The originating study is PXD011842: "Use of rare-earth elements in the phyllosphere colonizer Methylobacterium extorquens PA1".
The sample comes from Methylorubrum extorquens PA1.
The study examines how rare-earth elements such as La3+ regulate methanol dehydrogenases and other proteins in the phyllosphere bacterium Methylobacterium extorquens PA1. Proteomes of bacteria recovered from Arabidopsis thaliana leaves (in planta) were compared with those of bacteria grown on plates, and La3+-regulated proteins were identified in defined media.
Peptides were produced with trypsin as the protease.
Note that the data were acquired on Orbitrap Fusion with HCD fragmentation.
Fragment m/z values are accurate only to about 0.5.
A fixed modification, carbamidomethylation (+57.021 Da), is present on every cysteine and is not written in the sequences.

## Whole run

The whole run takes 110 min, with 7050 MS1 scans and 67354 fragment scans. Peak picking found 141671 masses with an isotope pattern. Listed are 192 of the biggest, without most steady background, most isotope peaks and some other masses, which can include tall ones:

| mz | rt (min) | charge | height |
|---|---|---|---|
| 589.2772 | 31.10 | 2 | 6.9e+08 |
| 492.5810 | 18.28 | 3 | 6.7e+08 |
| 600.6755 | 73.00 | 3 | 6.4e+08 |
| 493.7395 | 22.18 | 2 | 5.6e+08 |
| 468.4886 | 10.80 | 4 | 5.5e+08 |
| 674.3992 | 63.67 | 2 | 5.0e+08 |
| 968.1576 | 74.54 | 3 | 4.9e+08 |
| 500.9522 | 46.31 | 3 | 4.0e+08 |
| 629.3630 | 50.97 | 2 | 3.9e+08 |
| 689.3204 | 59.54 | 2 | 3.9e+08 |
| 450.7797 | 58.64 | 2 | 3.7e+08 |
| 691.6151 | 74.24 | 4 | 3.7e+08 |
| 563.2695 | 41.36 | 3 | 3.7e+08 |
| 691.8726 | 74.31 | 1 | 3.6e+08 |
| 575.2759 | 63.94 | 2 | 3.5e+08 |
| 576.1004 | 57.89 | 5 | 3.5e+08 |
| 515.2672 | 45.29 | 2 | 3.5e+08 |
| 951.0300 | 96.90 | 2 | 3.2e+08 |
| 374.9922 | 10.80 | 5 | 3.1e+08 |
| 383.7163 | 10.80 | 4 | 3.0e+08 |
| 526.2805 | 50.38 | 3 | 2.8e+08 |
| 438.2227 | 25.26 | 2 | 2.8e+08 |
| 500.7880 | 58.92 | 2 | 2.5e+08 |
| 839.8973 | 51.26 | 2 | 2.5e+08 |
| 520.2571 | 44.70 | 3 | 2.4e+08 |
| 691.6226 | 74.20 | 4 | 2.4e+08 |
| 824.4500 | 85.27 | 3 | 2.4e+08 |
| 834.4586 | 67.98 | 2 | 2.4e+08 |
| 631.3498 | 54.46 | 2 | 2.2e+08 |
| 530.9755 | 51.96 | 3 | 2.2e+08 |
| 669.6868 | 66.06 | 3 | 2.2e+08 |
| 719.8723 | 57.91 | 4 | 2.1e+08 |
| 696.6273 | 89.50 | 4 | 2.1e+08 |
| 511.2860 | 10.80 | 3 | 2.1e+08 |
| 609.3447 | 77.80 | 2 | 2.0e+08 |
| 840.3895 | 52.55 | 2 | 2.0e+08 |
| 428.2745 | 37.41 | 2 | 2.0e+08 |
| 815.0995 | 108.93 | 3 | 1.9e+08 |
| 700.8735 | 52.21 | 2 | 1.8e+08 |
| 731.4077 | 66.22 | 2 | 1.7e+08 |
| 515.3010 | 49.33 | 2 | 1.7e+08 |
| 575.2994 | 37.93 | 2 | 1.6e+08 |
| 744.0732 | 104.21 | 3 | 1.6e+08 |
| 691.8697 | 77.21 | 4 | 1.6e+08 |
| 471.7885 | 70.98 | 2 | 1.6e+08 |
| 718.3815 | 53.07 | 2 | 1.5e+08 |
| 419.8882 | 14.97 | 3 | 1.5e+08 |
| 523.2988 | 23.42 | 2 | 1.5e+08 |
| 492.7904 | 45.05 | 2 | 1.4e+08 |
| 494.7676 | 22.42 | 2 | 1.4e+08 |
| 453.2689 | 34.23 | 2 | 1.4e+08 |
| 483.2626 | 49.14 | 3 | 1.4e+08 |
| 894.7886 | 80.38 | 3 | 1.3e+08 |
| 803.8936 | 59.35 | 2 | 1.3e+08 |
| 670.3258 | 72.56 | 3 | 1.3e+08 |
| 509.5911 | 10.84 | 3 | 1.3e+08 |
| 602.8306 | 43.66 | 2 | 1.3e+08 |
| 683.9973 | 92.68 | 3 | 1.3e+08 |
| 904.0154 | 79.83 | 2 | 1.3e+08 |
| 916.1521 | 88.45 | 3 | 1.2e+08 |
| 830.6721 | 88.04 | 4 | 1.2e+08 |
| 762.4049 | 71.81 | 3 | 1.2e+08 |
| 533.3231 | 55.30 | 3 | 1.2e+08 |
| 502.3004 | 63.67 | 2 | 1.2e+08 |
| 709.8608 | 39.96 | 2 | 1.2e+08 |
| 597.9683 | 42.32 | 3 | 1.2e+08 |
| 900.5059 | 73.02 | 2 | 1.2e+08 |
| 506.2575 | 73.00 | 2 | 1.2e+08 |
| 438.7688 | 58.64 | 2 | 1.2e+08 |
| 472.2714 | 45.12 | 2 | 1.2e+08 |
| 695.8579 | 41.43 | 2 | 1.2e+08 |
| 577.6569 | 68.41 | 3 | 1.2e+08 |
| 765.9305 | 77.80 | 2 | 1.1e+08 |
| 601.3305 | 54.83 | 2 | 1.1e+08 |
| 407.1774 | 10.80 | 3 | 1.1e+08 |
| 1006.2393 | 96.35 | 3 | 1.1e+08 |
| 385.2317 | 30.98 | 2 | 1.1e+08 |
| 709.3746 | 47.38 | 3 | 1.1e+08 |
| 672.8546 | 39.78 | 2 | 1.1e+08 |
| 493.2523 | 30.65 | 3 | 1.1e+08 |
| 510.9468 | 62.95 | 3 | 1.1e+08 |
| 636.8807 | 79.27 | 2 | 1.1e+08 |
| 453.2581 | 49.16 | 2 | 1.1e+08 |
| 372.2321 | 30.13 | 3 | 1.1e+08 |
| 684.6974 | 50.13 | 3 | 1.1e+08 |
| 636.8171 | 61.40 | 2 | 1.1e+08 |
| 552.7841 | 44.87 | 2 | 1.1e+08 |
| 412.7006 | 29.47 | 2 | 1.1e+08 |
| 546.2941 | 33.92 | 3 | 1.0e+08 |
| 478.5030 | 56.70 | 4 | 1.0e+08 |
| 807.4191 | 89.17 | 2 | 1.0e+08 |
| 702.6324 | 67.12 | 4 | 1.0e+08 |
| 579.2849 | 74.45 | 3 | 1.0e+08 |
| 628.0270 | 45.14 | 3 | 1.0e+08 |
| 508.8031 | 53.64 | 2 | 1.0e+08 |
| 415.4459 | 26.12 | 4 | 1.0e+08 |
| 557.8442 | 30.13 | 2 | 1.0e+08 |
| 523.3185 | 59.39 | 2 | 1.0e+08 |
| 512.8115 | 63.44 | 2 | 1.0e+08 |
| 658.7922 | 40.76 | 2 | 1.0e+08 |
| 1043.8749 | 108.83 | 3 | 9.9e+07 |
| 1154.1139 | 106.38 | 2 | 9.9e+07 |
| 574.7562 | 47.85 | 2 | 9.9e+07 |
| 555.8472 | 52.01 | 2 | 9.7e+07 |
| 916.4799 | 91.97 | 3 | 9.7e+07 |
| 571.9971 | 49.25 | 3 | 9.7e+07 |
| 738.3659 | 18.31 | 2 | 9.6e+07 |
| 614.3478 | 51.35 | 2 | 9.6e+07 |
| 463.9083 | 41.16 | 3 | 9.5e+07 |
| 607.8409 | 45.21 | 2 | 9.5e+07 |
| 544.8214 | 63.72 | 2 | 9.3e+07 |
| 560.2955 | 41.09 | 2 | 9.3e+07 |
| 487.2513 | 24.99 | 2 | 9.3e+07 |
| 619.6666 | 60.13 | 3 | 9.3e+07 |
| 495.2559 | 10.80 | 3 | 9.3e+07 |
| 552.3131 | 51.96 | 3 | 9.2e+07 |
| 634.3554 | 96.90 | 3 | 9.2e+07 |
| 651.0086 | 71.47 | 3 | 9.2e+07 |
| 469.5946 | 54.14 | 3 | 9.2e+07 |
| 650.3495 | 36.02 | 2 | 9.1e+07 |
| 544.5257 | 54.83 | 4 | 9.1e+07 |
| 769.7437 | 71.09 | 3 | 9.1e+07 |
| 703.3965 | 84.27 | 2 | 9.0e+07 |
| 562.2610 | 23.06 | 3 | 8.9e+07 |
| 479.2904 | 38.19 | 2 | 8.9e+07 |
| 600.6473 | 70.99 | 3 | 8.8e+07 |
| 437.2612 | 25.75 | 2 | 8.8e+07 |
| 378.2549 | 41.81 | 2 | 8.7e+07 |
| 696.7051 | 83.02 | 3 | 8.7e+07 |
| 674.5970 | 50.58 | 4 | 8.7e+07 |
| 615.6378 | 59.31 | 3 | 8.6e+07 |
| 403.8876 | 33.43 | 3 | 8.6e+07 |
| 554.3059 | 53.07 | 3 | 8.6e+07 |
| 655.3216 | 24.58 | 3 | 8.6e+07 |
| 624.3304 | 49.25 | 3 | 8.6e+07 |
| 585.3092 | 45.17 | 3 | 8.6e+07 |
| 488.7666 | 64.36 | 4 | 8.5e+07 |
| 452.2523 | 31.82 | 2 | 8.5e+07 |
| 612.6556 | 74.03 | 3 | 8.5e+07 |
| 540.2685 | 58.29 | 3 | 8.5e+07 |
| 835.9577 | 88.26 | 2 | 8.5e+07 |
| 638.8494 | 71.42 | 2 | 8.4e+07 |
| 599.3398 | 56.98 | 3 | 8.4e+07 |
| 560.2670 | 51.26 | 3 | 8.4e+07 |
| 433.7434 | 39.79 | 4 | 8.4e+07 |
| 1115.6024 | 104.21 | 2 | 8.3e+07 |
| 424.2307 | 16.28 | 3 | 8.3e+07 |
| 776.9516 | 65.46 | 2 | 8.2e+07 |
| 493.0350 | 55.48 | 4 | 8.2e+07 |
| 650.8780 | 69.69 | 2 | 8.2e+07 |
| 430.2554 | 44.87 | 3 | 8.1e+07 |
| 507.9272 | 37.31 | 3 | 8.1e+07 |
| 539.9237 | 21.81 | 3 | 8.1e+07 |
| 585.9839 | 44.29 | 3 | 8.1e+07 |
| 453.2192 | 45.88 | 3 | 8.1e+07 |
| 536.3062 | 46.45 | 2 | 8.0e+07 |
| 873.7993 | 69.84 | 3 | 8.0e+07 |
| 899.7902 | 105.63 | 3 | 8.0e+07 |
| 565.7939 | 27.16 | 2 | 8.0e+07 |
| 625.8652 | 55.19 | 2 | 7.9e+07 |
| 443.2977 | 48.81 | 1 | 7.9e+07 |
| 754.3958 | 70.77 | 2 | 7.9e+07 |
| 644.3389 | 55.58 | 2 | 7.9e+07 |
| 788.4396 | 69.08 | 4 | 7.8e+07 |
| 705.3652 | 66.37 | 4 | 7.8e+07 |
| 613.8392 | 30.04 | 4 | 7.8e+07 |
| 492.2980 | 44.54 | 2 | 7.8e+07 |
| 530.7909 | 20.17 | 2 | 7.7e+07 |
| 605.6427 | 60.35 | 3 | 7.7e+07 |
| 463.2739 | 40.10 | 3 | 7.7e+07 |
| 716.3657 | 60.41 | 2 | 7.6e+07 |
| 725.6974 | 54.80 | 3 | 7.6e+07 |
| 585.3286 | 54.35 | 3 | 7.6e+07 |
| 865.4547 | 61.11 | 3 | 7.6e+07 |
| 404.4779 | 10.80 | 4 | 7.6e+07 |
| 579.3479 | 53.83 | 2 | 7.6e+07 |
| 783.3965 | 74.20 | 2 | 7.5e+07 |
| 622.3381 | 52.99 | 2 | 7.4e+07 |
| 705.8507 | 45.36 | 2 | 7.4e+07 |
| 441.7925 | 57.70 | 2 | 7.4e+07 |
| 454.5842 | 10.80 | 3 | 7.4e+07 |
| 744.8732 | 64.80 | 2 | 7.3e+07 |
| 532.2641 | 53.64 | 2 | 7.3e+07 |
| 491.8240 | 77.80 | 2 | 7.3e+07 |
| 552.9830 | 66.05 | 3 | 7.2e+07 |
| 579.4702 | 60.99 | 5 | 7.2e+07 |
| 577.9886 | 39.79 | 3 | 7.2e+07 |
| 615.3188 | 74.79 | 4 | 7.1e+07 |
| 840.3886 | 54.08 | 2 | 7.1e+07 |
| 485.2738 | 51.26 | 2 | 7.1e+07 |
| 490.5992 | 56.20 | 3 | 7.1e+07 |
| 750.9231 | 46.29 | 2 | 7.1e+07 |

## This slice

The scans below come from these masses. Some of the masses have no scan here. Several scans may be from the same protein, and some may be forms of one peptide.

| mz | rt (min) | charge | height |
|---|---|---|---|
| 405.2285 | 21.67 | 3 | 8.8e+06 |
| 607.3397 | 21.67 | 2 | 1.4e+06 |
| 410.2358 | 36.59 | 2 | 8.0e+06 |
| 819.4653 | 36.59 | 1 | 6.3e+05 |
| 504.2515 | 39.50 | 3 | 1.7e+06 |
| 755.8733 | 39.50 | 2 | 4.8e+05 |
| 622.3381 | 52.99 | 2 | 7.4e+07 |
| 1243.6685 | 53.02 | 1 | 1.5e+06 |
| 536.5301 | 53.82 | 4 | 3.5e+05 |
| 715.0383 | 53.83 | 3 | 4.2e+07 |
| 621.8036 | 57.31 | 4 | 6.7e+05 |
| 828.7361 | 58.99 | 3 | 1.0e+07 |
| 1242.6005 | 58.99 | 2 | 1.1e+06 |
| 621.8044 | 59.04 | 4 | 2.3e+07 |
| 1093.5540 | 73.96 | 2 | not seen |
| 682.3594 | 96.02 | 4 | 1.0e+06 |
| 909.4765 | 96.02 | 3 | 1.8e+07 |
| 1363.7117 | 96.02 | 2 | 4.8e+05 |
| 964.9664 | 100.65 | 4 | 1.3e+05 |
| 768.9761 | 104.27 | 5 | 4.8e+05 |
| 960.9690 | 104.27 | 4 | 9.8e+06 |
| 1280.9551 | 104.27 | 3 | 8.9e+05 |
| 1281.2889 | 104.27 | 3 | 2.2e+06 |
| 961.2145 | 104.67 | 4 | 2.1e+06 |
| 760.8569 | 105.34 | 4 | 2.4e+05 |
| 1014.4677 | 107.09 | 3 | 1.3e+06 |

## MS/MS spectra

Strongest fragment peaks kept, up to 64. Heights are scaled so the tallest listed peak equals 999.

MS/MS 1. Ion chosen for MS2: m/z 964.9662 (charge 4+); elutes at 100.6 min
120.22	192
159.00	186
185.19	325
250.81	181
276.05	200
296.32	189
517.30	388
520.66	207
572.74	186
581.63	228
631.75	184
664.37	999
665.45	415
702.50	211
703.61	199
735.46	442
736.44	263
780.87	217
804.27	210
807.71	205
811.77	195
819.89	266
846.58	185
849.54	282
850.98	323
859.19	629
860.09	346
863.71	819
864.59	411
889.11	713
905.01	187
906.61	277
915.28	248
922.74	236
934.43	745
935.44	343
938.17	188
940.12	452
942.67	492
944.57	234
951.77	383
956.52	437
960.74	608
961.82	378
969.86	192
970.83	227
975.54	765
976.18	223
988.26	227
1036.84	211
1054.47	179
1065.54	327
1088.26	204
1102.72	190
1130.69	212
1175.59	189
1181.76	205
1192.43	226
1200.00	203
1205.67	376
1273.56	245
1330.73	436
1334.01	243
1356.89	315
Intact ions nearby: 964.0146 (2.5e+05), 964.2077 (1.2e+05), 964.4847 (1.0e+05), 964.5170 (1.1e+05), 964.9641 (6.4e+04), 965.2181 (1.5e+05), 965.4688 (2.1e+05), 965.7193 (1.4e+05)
Best match: LVDTM(ox)IKDGLWDAFNGYHMGQTAENVAQAFQLTR
Confidence in the match: likely
Runners-up: LVDTMIKDGLWDAFNGYHM(ox)GQTAENVAQAFQLTR (unlikely)
Source protein: Beta-ketothiolase (KEC54_19050, A0AAX3WAP5, Methylorubrum extorquens)
Explained peaks, taking the likeliest candidate: 120.22 is imm(F), 159.00 is imm(W), 185.19 is a(2), 276.05 is y(2), 517.30 is y(4), 664.37 is y(5), 665.45 is y(5) M+1, 702.50 is b(12)(2+), 735.46 is y(6), 736.44 is y(6) M+1, 934.43 is y(8), 935.44 is y(8) M+1, 951.77 is y(17)(2+), 960.74 is parent-18(4+), 976.18 is y(26)(3+), 1065.54 is b(29)(3+), 1102.72 is b(10), 1192.43 is y(21)(2+)

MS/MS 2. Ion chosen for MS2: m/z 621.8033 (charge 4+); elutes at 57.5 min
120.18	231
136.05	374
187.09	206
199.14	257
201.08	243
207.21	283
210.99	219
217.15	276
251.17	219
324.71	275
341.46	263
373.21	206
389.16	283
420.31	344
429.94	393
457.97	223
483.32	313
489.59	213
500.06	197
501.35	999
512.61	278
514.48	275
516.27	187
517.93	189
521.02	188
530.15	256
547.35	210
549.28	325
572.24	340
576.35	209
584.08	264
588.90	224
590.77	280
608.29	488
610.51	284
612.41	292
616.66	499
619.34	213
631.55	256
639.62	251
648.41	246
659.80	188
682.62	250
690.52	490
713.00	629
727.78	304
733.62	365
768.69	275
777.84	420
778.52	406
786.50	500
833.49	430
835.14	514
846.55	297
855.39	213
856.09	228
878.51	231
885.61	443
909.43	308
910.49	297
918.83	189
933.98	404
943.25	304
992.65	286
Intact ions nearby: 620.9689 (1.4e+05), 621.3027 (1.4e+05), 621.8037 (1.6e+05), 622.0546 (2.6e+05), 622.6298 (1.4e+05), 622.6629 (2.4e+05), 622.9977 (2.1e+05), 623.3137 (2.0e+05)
Best match: KGDTVVDTDEYIRDGATVEAMAK
Confidence in the match: confident
Source protein: Beta-ketothiolase (KEC54_19050, A0AAX3WAP5, Methylorubrum extorquens)
Explained peaks: 136.05 is imm(Y), 251.17 is b(5)(2+), 324.71 is y(6)(2+), 420.31 is y(4), 483.32 is b(5)-18, 501.35 is b(5), 549.28 is y(5), 612.41 is b(11)(2+), 631.55 is y(12)(2+), 648.41 is y(6), 713.00 is y(13)(2+) or b(20)(3+), 777.84 is y(14)(2+), 786.50 is y(22)(3+), 835.14 is y(15)(2+), 885.61 is y(16)(2+), 943.25 is y(17)(2+), 992.65 is y(10) or y(18)(2+)

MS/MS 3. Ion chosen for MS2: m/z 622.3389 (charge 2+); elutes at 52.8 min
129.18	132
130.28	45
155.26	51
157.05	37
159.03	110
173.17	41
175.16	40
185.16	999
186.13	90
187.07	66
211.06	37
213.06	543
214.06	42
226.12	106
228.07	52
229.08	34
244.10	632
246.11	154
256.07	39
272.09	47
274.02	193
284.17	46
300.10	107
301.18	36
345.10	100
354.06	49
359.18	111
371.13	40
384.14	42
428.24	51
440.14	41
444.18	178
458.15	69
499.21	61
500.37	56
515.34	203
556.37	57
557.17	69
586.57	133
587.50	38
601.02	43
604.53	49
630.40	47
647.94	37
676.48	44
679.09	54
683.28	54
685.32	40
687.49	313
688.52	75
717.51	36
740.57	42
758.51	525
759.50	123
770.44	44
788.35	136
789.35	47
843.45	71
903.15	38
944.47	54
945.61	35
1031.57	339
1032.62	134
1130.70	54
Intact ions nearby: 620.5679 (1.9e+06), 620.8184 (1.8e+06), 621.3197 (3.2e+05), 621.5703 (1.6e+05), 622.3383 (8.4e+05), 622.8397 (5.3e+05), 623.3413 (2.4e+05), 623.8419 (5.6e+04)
Best match: IVSWATAGVDPK
Confidence in the match: confident
Source protein: Beta-ketothiolase (KEC54_19050, A0AAX3WAP5, Methylorubrum extorquens)
Explained peaks: 129.18 is y(1)-18, 159.03 is imm(W), 185.16 is a(2), 213.06 is b(2), 226.12 is y(2)-18, 244.10 is y(2), 272.09 is a(3), 300.10 is b(3), 359.18 is y(3), 440.14 is y(4)-18, 515.34 is y(5), 586.57 is y(6), 587.50 is y(6) M+1, 630.40 is a(6), 687.49 is y(7), 688.52 is y(7) M+1, 758.51 is y(8), 759.50 is y(8) M+1, 944.47 is y(9), 945.61 is y(9) M+1, 1031.57 is y(10), 1032.62 is y(10) M+1, 1130.70 is y(11)

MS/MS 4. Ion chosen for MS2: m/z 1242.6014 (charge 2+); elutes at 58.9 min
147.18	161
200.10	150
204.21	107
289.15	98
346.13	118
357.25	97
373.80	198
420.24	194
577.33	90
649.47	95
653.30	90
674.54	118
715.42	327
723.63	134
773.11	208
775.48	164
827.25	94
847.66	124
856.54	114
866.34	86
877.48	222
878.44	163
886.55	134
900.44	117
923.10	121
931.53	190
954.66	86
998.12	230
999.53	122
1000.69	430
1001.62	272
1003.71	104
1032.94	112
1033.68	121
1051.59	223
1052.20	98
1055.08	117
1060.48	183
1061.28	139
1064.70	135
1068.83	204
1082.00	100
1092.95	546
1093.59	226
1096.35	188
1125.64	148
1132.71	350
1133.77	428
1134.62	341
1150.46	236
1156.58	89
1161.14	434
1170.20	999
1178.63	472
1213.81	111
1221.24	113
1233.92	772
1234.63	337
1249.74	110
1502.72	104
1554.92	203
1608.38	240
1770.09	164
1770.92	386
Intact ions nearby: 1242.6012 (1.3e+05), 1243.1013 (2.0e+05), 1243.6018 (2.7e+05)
Best match: KGDTVVDTDEYIRDGATVEAMAK
Confidence in the match: confident
Source protein: Beta-ketothiolase (KEC54_19050, A0AAX3WAP5, Methylorubrum extorquens)
Explained peaks: 147.18 is y(1), 200.10 is y(2)-18, 420.24 is y(4), 715.42 is b(7), 877.48 is y(9), 931.53 is b(9), 1060.48 is b(10), 1061.28 is b(10) M+1, 1068.83 is b(20)(2+), 1092.95 is y(20)(2+), 1150.46 is y(21)(2+), 1178.63 is y(22)(2+), 1233.92 is parent-18(2+), 1770.09 is y(16)

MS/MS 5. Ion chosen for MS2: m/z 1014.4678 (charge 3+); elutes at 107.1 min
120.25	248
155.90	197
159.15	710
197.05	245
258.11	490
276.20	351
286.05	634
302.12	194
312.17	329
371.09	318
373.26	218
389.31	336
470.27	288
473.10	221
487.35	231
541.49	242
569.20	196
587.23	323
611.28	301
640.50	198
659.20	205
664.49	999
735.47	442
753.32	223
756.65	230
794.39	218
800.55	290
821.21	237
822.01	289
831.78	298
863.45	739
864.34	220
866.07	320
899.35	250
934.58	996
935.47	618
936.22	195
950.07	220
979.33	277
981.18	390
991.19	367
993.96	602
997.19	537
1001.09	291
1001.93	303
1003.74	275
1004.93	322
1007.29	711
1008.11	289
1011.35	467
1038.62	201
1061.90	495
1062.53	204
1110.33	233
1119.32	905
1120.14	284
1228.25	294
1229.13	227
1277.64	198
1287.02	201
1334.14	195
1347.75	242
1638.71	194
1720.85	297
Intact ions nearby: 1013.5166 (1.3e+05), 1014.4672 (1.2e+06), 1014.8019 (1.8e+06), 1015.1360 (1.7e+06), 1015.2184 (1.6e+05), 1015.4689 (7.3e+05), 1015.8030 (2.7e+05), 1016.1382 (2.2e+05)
Best match: DGLWDAFN(deam)GYHMGQTAENVAQAFQLTR
Confidence in the match: likely
Runners-up: DGLWDAFNGYHMGQTAEN(deam)VAQAFQLTR (unlikely)
Source protein: Beta-ketothiolase (KEC54_19050, A0AAX3WAP5, Methylorubrum extorquens), if the peptide is right
Explained peaks, taking the likeliest candidate: 120.25 is imm(F), 159.15 is imm(W), 258.11 is a(3), 276.20 is y(2), 286.05 is b(3), 389.31 is y(3), 569.20 is b(5)-18, 587.23 is b(5), 664.49 is y(5), 735.47 is y(6), 863.45 is y(7), 864.34 is y(7) M+1, 934.58 is y(8), 935.47 is y(8) M+1, 1004.93 is b(18)(2+), 1061.90 is y(19)(2+), 1119.32 is y(20)(2+), 1228.25 is y(22)(2+), 1277.64 is b(11), 1347.75 is y(12)

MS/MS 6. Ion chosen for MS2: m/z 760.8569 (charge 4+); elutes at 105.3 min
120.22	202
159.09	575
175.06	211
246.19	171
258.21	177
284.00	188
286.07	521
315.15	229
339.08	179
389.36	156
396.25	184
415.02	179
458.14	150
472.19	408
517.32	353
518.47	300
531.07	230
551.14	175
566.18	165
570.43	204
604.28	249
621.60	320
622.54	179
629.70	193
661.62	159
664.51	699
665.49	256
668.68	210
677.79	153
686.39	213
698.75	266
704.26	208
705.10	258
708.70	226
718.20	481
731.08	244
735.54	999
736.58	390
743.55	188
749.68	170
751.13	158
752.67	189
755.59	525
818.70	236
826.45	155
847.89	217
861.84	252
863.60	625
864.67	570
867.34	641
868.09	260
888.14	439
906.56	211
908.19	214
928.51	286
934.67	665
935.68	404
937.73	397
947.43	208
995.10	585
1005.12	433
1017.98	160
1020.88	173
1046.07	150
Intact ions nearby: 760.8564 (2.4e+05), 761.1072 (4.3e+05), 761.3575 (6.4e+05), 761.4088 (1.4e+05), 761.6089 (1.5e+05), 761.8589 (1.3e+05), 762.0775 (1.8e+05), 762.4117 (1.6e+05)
Best match: DGLWDAFNGYHMGQTAENVAQAFQLTR
Confidence in the match: probable
Source protein: Beta-ketothiolase (KEC54_19050, A0AAX3WAP5, Methylorubrum extorquens)
Explained peaks: 120.22 is imm(F), 159.09 is imm(W), 258.21 is a(3), 389.36 is y(3), 472.19 is b(4), 517.32 is y(4), 664.51 is y(5), 665.49 is y(5) M+1, 735.54 is y(6), 736.58 is y(6) M+1, 863.60 is y(7), 934.67 is y(8), 935.68 is y(8) M+1, 947.43 is b(17)(2+)

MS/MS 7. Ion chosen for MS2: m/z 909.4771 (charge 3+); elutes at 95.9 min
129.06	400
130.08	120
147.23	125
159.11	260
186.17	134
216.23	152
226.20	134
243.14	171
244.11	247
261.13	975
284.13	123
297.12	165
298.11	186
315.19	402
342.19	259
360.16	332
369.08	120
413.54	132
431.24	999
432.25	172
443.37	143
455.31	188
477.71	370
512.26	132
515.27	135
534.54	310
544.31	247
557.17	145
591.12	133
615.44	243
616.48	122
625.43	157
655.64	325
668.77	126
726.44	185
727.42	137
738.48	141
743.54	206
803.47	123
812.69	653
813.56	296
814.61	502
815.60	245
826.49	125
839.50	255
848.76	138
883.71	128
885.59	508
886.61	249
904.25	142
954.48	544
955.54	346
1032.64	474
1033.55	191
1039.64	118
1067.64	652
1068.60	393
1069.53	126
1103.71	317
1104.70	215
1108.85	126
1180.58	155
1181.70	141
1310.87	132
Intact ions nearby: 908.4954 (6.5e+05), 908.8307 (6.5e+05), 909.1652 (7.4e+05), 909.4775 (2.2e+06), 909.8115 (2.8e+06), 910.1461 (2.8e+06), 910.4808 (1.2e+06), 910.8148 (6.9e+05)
Best match: AGWKPADLDLIEANEAFAAQALAVNK
Confidence in the match: confident
Source protein: Beta-ketothiolase (KEC54_19050, A0AAX3WAP5, Methylorubrum extorquens)
Explained peaks: 129.06 is b(2), 147.23 is y(1), 159.11 is imm(W), 216.23 is y(4)(2+), 243.14 is y(2)-18, 261.13 is y(2), 315.19 is b(3), 342.19 is y(3)-18, 360.16 is y(3), 431.24 is y(4), 432.25 is y(4) M+1, 443.37 is b(4) or y(9)(2+), 477.71 is b(9)(2+), 534.54 is b(10)(2+), 544.31 is y(5), 591.12 is b(11)(2+), 615.44 is y(6), 616.48 is y(6) M+1, 655.64 is b(12)(2+), 726.44 is b(7), 743.54 is y(7), 803.47 is b(15)-18(2+), 812.69 is b(15)(2+), 814.61 is y(8), 815.60 is y(8) M+1, 839.50 is b(8), 885.59 is y(9), 886.61 is y(9) M+1, 954.48 is b(9), 955.54 is b(9) M+1, 1032.64 is y(10), 1033.55 is y(10) M+1, 1039.64 is a(10), 1067.64 is b(10), 1068.60 is b(10) M+1, 1103.71 is y(11), 1104.70 is y(11) M+1, 1180.58 is b(11), 1181.70 is b(11) M+1

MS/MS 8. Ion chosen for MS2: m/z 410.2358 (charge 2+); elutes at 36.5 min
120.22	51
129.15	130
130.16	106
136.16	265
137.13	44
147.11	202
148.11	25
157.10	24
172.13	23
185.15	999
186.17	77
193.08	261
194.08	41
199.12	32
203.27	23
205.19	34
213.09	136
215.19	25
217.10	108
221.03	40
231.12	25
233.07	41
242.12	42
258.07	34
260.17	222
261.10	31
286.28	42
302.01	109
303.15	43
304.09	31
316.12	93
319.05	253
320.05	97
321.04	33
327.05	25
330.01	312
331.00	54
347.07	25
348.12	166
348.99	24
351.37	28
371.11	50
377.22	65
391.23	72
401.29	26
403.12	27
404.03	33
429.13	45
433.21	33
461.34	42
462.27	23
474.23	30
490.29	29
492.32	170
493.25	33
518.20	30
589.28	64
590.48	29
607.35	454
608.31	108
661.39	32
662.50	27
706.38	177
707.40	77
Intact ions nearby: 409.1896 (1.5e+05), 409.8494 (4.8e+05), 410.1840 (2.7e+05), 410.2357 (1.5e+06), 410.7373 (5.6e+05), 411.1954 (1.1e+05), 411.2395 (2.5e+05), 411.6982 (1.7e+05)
Best match: LVDTMIK
Confidence in the match: confident
Source protein: Beta-ketothiolase (KEC54_19050, A0AAX3WAP5, Methylorubrum extorquens)
Explained peaks: 129.15 is y(1)-18, 147.11 is y(1), 185.15 is a(2), 213.09 is b(2), 260.17 is y(2), 391.23 is y(3), 429.13 is b(4), 474.23 is y(4)-18, 492.32 is y(4), 493.25 is y(4) M+1, 589.28 is y(5)-18, 590.48 is y(5)-18 M+1, 607.35 is y(5), 608.31 is y(5) M+1, 706.38 is y(6), 707.40 is y(6) M+1

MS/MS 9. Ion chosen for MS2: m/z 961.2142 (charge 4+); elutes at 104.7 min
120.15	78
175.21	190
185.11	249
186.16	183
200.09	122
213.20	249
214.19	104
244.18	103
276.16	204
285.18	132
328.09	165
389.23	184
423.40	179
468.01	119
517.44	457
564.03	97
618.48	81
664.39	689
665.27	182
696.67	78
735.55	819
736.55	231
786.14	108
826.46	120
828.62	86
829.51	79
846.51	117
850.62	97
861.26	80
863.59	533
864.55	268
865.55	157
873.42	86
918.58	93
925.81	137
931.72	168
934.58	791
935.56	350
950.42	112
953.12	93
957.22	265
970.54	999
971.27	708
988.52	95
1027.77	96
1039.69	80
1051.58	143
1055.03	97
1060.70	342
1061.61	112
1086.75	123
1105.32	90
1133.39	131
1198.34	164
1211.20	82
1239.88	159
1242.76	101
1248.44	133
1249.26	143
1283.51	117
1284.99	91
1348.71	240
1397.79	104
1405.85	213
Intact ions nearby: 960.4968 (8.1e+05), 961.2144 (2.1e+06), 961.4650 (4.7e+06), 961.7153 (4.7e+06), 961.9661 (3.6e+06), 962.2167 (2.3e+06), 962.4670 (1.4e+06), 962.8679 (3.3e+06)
Relative to scan 6, the neutral mass is about 801.43 Da heavier. The peaks in common include that scan's y(3), y(4), y(5), y(6), y(7) and y(8).
Best match: LVDTMIKDGLWDAFN(deam)GYHMGQTAENVAQAFQLTR
Confidence in the match: likely
Source protein: Beta-ketothiolase (KEC54_19050, A0AAX3WAP5, Methylorubrum extorquens), if the peptide is right
Explained peaks: 120.15 is imm(F), 175.21 is y(1), 185.11 is a(2), 213.20 is b(2), 276.16 is y(2), 328.09 is b(3), 389.23 is y(3), 468.01 is y(8)(2+), 517.44 is y(4), 664.39 is y(5), 665.27 is y(5) M+1, 735.55 is y(6), 736.55 is y(6) M+1, 846.51 is y(7)-17, 861.26 is b(15)(2+), 863.59 is y(7), 864.55 is y(7) M+1, 934.58 is y(8), 935.56 is y(8) M+1, 971.27 is b(17)(2+), 1039.69 is b(18)(2+), 1086.75 is b(10), 1105.32 is b(19)(2+), 1248.44 is b(22)(2+), 1283.51 is b(23)(2+)

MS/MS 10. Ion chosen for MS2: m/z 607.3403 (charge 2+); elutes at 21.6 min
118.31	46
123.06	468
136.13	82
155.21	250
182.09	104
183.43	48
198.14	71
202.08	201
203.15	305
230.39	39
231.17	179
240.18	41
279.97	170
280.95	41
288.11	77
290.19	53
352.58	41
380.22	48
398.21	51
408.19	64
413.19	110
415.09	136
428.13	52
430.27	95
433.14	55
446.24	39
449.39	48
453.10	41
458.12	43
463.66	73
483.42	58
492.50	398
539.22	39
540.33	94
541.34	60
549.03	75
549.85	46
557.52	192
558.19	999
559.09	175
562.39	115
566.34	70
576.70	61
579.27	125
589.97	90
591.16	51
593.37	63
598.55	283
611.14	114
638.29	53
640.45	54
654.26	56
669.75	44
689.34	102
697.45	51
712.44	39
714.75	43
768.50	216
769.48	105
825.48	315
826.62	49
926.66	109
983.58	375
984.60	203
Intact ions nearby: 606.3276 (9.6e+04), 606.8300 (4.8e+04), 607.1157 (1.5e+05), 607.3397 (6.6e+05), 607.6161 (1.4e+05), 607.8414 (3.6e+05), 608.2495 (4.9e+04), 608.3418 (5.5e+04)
Best match: VMGTGPIPASRK
Confidence in the match: confident
Source protein: Beta-ketothiolase (KEC54_19050, A0AAX3WAP5, Methylorubrum extorquens)
Explained peaks: 203.15 is a(2), 231.17 is b(2), 288.11 is b(3), 413.19 is y(8)(2+), 428.13 is b(5)-18, 446.24 is b(5), 492.50 is y(10)(2+), 540.33 is y(5)-18, 558.19 is y(5) or y(11)(2+), 598.55 is parent-18(2+), 638.29 is b(7)-18, 768.50 is y(7), 769.48 is y(7) M+1, 825.48 is y(8), 826.62 is y(8) M+1, 926.66 is y(9), 983.58 is y(10), 984.60 is y(10) M+1

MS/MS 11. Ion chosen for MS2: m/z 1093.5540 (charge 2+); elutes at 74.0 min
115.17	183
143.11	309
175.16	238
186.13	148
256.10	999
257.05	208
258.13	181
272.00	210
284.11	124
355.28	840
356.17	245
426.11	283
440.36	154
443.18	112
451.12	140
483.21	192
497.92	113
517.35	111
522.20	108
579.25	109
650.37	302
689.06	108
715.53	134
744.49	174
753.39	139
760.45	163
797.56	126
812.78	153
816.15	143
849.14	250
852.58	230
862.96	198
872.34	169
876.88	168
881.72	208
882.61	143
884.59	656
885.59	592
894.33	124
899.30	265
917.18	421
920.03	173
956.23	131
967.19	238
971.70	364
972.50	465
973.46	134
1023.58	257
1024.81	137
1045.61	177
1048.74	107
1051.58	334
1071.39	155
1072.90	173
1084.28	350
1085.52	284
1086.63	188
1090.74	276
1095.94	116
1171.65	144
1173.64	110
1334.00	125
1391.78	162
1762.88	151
Best match: (carb)-VIVAGGQESMSLSPHAQYLR
Confidence in the match: probable
Source protein: Beta-ketothiolase (KEC54_19050, A0AAX3WAP5, Methylorubrum extorquens)
Explained peaks: 115.17 is a(1), 143.11 is b(1), 175.16 is y(1), 256.10 is b(2), 355.28 is b(3), 356.17 is b(3) M+1, 426.11 is b(4), 451.12 is y(3), 483.21 is b(5), 522.20 is b(6)-18, 579.25 is y(4), 650.37 is y(5), 797.56 is b(8), 852.58 is y(15)(2+), 884.59 is y(7) or b(9), 971.70 is y(8), 1171.65 is y(10)

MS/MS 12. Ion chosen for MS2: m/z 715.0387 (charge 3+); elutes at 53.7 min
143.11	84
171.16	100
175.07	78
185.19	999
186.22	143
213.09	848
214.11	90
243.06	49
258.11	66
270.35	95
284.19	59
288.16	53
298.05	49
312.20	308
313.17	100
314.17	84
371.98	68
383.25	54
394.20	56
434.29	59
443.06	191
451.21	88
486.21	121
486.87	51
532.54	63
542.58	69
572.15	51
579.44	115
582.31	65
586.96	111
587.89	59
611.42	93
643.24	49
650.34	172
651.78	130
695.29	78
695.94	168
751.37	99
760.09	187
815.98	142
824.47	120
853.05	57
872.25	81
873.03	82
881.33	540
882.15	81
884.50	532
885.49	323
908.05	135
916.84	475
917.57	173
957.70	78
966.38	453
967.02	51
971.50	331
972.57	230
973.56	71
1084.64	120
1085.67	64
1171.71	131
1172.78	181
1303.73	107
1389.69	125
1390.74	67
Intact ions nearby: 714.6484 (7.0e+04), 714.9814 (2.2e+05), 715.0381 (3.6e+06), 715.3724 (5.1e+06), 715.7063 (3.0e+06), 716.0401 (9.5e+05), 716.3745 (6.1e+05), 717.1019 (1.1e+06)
Compared with scan 11, this peptide measures about 43.00 Da lighter. Recurring here: scan 11's y(1), y(3), y(4), y(5), y(8) and y(10). Shifted by that mass: that scan's b(2) to 213.09, b(3) to 312.20, b(4) to 383.25.
Best match: VIVAGGQESMSLSPHAQYLR
Confidence in the match: confident
Source protein: Beta-ketothiolase (KEC54_19050, A0AAX3WAP5, Methylorubrum extorquens)
Explained peaks: 175.07 is y(1), 185.19 is a(2), 213.09 is b(2), 284.19 is a(3), 288.16 is y(2), 312.20 is b(3), 383.25 is b(4), 394.20 is y(6)(2+), 434.29 is y(3)-17, 443.06 is y(7)(2+), 451.21 is y(3), 486.87 is b(10)(2+), 579.44 is y(4), 611.42 is y(17)(3+), 650.34 is y(5), 651.78 is y(11)(2+), 695.29 is y(12)(2+), 760.09 is y(13)(2+), 881.33 is y(16)(2+), 884.50 is y(7), 885.49 is y(7) M+1, 916.84 is y(17)(2+), 966.38 is y(18)(2+), 971.50 is y(8), 1084.64 is y(9), 1085.67 is y(9) M+1, 1171.71 is y(10), 1389.69 is y(12), 1390.74 is y(12) M+1

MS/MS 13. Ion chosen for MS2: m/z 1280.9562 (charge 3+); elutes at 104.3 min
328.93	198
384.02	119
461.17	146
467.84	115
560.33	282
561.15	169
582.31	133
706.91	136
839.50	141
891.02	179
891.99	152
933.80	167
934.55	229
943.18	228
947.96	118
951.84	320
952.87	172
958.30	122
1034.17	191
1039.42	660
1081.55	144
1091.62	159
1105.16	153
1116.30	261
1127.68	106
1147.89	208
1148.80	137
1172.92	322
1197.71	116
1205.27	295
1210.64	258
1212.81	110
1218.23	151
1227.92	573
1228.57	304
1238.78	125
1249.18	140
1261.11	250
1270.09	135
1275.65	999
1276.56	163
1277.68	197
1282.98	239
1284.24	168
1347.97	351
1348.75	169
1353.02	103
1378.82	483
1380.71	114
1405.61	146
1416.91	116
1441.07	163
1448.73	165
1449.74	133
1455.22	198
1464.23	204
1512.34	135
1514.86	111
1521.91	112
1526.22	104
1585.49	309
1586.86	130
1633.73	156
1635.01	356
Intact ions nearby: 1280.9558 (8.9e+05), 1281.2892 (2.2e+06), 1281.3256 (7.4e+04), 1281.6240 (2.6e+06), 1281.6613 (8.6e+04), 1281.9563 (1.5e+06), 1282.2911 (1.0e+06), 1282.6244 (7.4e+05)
Best match: LVDTMIKDGLWDAFNGYHMGQTAENVAQAFQLTR
Confidence in the match: probable
Source protein: Beta-ketothiolase (KEC54_19050, A0AAX3WAP5, Methylorubrum extorquens)
Explained peaks: 467.84 is y(8)(2+), 560.33 is b(5), 934.55 is y(8), 951.84 is y(17)(2+), 1039.42 is b(18)(2+), 1147.89 is y(10), 1148.80 is y(10) M+1, 1210.64 is y(32)(3+), 1227.92 is y(22)(2+), 1238.78 is b(22)-18(2+), 1347.97 is y(12) or b(24)(2+), 1448.73 is y(13), 1449.74 is y(13) M+1, 1633.73 is y(15)

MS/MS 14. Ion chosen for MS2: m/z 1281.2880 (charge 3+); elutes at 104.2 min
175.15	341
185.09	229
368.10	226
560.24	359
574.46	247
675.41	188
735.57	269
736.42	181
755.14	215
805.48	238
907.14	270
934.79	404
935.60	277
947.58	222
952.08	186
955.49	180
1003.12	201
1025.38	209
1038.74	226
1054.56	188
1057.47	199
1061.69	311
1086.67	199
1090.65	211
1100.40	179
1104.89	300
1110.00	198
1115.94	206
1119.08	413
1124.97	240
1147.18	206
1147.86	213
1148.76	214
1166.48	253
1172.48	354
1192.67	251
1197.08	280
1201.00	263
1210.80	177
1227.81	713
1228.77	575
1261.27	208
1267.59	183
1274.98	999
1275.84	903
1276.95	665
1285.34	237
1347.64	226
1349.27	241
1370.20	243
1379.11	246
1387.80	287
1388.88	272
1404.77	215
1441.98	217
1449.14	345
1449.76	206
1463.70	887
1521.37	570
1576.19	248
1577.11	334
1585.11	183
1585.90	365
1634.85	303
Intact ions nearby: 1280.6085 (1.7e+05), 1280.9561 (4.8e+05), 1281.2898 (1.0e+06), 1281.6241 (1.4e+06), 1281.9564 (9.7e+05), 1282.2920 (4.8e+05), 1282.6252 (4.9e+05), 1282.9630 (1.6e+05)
Best match: LVDTMIKDGLWDAFNGYHMGQ(deam)TAENVAQAFQLTR
Confidence in the match: unlikely
Runners-up: LVDTMIKDGLWDAFNGYHMGQTAEN(deam)VAQAFQLTR (unlikely); LVDTMIKDGLWDAFNGYHMGQTAENVAQAFQ(deam)LTR (unlikely); LVDTMIKDGLWDAFNGYHMGQTAENVAQ(deam)AFQLTR (unlikely)
Source protein: Beta-ketothiolase (KEC54_19050, A0AAX3WAP5, Methylorubrum extorquens), if the peptide is right
Explained peaks, taking the likeliest candidate: 175.15 is y(1), 560.24 is b(5), 574.46 is y(10)(2+), 735.57 is y(6), 934.79 is y(8), 935.60 is y(8) M+1, 952.08 is y(17)(2+), 955.49 is b(9)-18, 1057.47 is y(28)(3+), 1086.67 is b(10), 1104.89 is b(19)(2+), 1119.08 is y(20)(2+), 1147.86 is y(10), 1172.48 is y(31)(3+), 1192.67 is y(21)(2+), 1210.80 is y(32)(3+), 1347.64 is y(12), 1379.11 is y(24)(2+), 1387.80 is b(12), 1388.88 is b(12) M+1, 1449.14 is y(13), 1463.70 is y(26)(2+), 1521.37 is y(27)(2+), 1634.85 is y(15)

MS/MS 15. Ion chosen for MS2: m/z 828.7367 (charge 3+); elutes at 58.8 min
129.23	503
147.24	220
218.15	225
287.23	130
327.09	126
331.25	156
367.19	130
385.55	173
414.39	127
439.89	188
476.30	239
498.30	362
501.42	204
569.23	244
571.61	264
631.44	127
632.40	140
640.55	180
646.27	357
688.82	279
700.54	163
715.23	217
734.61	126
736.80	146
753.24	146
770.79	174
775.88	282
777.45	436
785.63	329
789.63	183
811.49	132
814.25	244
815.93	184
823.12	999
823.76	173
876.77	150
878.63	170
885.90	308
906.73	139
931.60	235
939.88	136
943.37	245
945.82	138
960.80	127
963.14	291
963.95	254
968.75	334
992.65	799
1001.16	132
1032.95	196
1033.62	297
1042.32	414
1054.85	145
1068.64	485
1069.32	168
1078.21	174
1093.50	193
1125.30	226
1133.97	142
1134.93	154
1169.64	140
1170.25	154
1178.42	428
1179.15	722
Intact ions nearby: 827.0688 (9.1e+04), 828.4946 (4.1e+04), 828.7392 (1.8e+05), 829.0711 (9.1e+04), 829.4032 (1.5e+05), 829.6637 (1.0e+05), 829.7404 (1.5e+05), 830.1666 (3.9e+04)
The same neutral mass as scan 4, in a different charge state and at about the same time. The peaks in common include that scan's b(7), b(9), b(20)(2+), y(1) and y(22)(2+).
Best match: KGDTVVDTDEYIRDGATVEAMAK
Confidence in the match: confident
Source protein: Beta-ketothiolase (KEC54_19050, A0AAX3WAP5, Methylorubrum extorquens)
Explained peaks: 129.23 is y(1)-18, 147.24 is y(1), 218.15 is y(2), 331.25 is y(3)-18, 498.30 is b(13)(3+), 501.42 is b(5), 631.44 is y(12)(2+), 646.27 is b(18)(3+), 715.23 is b(7), 777.45 is y(14)(2+), 823.12 is parent-18(3+), 885.90 is y(16)(2+), 931.60 is b(9), 943.37 is y(17)(2+), 968.75 is b(18)(2+), 992.65 is y(18)(2+) or y(10), 1042.32 is y(19)(2+), 1068.64 is b(20)(2+), 1133.97 is b(21)(2+), 1169.64 is b(22)(2+) or y(22)-18(2+), 1178.42 is y(22)(2+)

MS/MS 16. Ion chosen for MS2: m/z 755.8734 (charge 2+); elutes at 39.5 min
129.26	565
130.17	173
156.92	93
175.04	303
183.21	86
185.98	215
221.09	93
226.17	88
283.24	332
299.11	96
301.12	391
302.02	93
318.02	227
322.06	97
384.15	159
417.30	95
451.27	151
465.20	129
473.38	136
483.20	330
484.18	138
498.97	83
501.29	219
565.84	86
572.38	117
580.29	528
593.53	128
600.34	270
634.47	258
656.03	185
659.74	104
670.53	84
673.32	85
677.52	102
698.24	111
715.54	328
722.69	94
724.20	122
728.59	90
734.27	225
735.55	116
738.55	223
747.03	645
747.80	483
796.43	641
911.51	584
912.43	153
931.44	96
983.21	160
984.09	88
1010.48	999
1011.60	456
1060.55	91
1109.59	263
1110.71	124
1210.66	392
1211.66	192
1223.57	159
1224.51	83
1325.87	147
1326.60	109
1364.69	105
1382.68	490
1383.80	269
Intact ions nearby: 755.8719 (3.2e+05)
Compared with scan 4, this peptide measures about 973.46 Da lighter. Shared peaks include scan 4's b(7), b(9) and b(10). Moved by the same mass: that scan's y(16) to 796.43 (y(6) here).
Best match: KGDTVVDTDEYIR
Confidence in the match: confident
Source protein: Beta-ketothiolase (KEC54_19050, A0AAX3WAP5, Methylorubrum extorquens)
Explained peaks: 175.04 is y(1), 283.24 is b(3)-18, 301.12 is b(3), 384.15 is b(4)-18, 451.27 is y(3), 473.38 is a(5), 483.20 is b(5)-18, 501.29 is b(5), 572.38 is a(6), 580.29 is y(4), 600.34 is b(6), 715.54 is b(7), 747.03 is parent-18(2+), 796.43 is y(6), 911.51 is y(7), 912.43 is y(7) M+1, 931.44 is b(9), 1010.48 is y(8), 1011.60 is y(8) M+1, 1060.55 is b(10), 1109.59 is y(9), 1110.71 is y(9) M+1, 1210.66 is y(10), 1211.66 is y(10) M+1, 1223.57 is b(11), 1224.51 is b(11) M+1, 1364.69 is y(12)-18, 1382.68 is y(12), 1383.80 is y(12) M+1

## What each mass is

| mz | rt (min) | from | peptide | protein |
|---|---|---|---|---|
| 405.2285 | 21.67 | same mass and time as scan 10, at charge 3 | VMGTGPIPASRK | Beta-ketothiolase (A0AAX3WAP5) |
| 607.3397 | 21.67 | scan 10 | VMGTGPIPASRK | Beta-ketothiolase (A0AAX3WAP5) |
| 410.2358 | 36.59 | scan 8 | LVDTMIK | Beta-ketothiolase (A0AAX3WAP5) |
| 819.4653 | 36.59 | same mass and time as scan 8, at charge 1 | LVDTMIK | Beta-ketothiolase (A0AAX3WAP5) |
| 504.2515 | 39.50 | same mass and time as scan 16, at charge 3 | KGDTVVDTDEYIR | Beta-ketothiolase (A0AAX3WAP5) |
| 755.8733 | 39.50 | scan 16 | KGDTVVDTDEYIR | Beta-ketothiolase (A0AAX3WAP5) |
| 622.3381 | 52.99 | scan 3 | IVSWATAGVDPK | Beta-ketothiolase (A0AAX3WAP5) |
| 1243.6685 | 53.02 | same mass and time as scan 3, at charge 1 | IVSWATAGVDPK | Beta-ketothiolase (A0AAX3WAP5) |
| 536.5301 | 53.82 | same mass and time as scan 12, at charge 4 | VIVAGGQESMSLSPHAQYLR | Beta-ketothiolase (A0AAX3WAP5) |
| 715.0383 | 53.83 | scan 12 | VIVAGGQESMSLSPHAQYLR | Beta-ketothiolase (A0AAX3WAP5) |
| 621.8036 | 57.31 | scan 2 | KGDTVVDTDEYIRDGATVEAMAK | Beta-ketothiolase (A0AAX3WAP5) |
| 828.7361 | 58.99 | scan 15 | KGDTVVDTDEYIRDGATVEAMAK | Beta-ketothiolase (A0AAX3WAP5) |
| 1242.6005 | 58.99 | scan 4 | KGDTVVDTDEYIRDGATVEAMAK | Beta-ketothiolase (A0AAX3WAP5) |
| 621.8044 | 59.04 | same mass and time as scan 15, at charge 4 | KGDTVVDTDEYIRDGATVEAMAK | Beta-ketothiolase (A0AAX3WAP5) |
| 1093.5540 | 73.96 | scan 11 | (carb)-VIVAGGQESMSLSPHAQYLR | Beta-ketothiolase (A0AAX3WAP5) |
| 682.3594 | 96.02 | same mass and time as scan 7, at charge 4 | AGWKPADLDLIEANEAFAAQALAVNK | Beta-ketothiolase (A0AAX3WAP5) |
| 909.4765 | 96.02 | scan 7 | AGWKPADLDLIEANEAFAAQALAVNK | Beta-ketothiolase (A0AAX3WAP5) |
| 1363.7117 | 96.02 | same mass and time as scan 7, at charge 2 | AGWKPADLDLIEANEAFAAQALAVNK | Beta-ketothiolase (A0AAX3WAP5) |
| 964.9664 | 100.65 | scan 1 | LVDTM(ox)IKDGLWDAFNGYHMGQTAENVAQAFQLTR (site uncertain) | Beta-ketothiolase (A0AAX3WAP5) |
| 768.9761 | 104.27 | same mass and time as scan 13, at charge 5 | LVDTMIKDGLWDAFNGYHMGQTAENVAQAFQLTR | Beta-ketothiolase (A0AAX3WAP5) |
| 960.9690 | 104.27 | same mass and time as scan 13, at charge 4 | LVDTMIKDGLWDAFNGYHMGQTAENVAQAFQLTR | Beta-ketothiolase (A0AAX3WAP5) |
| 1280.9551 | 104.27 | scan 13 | LVDTMIKDGLWDAFNGYHMGQTAENVAQAFQLTR | Beta-ketothiolase (A0AAX3WAP5) |
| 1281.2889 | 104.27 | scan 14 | LVDTMIKDGLWDAFNGYHMGQ(deam)TAENVAQAFQLTR (only a guess) | Beta-ketothiolase (A0AAX3WAP5), if the peptide is right |
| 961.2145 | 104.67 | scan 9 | LVDTMIKDGLWDAFN(deam)GYHMGQTAENVAQAFQLTR (uncertain) | Beta-ketothiolase (A0AAX3WAP5), if the peptide is right |
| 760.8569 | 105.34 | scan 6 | DGLWDAFNGYHMGQTAENVAQAFQLTR | Beta-ketothiolase (A0AAX3WAP5) |
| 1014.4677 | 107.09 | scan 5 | DGLWDAFN(deam)GYHMGQTAENVAQAFQLTR (uncertain) | Beta-ketothiolase (A0AAX3WAP5), if the peptide is right |

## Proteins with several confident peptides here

- Scans 1, 2, 3, 4, 6, 7, 8, 10, 11, 12, 13, 15 and 16: 9 peptides of Beta-ketothiolase (KEC54_19050, A0AAX3WAP5, Methylorubrum extorquens). These scans cover residues 112-131, 141-174, 210-232, 277-300 and 305-330 of its 394 residues. Scans 5, 9 and 14 may belong here too.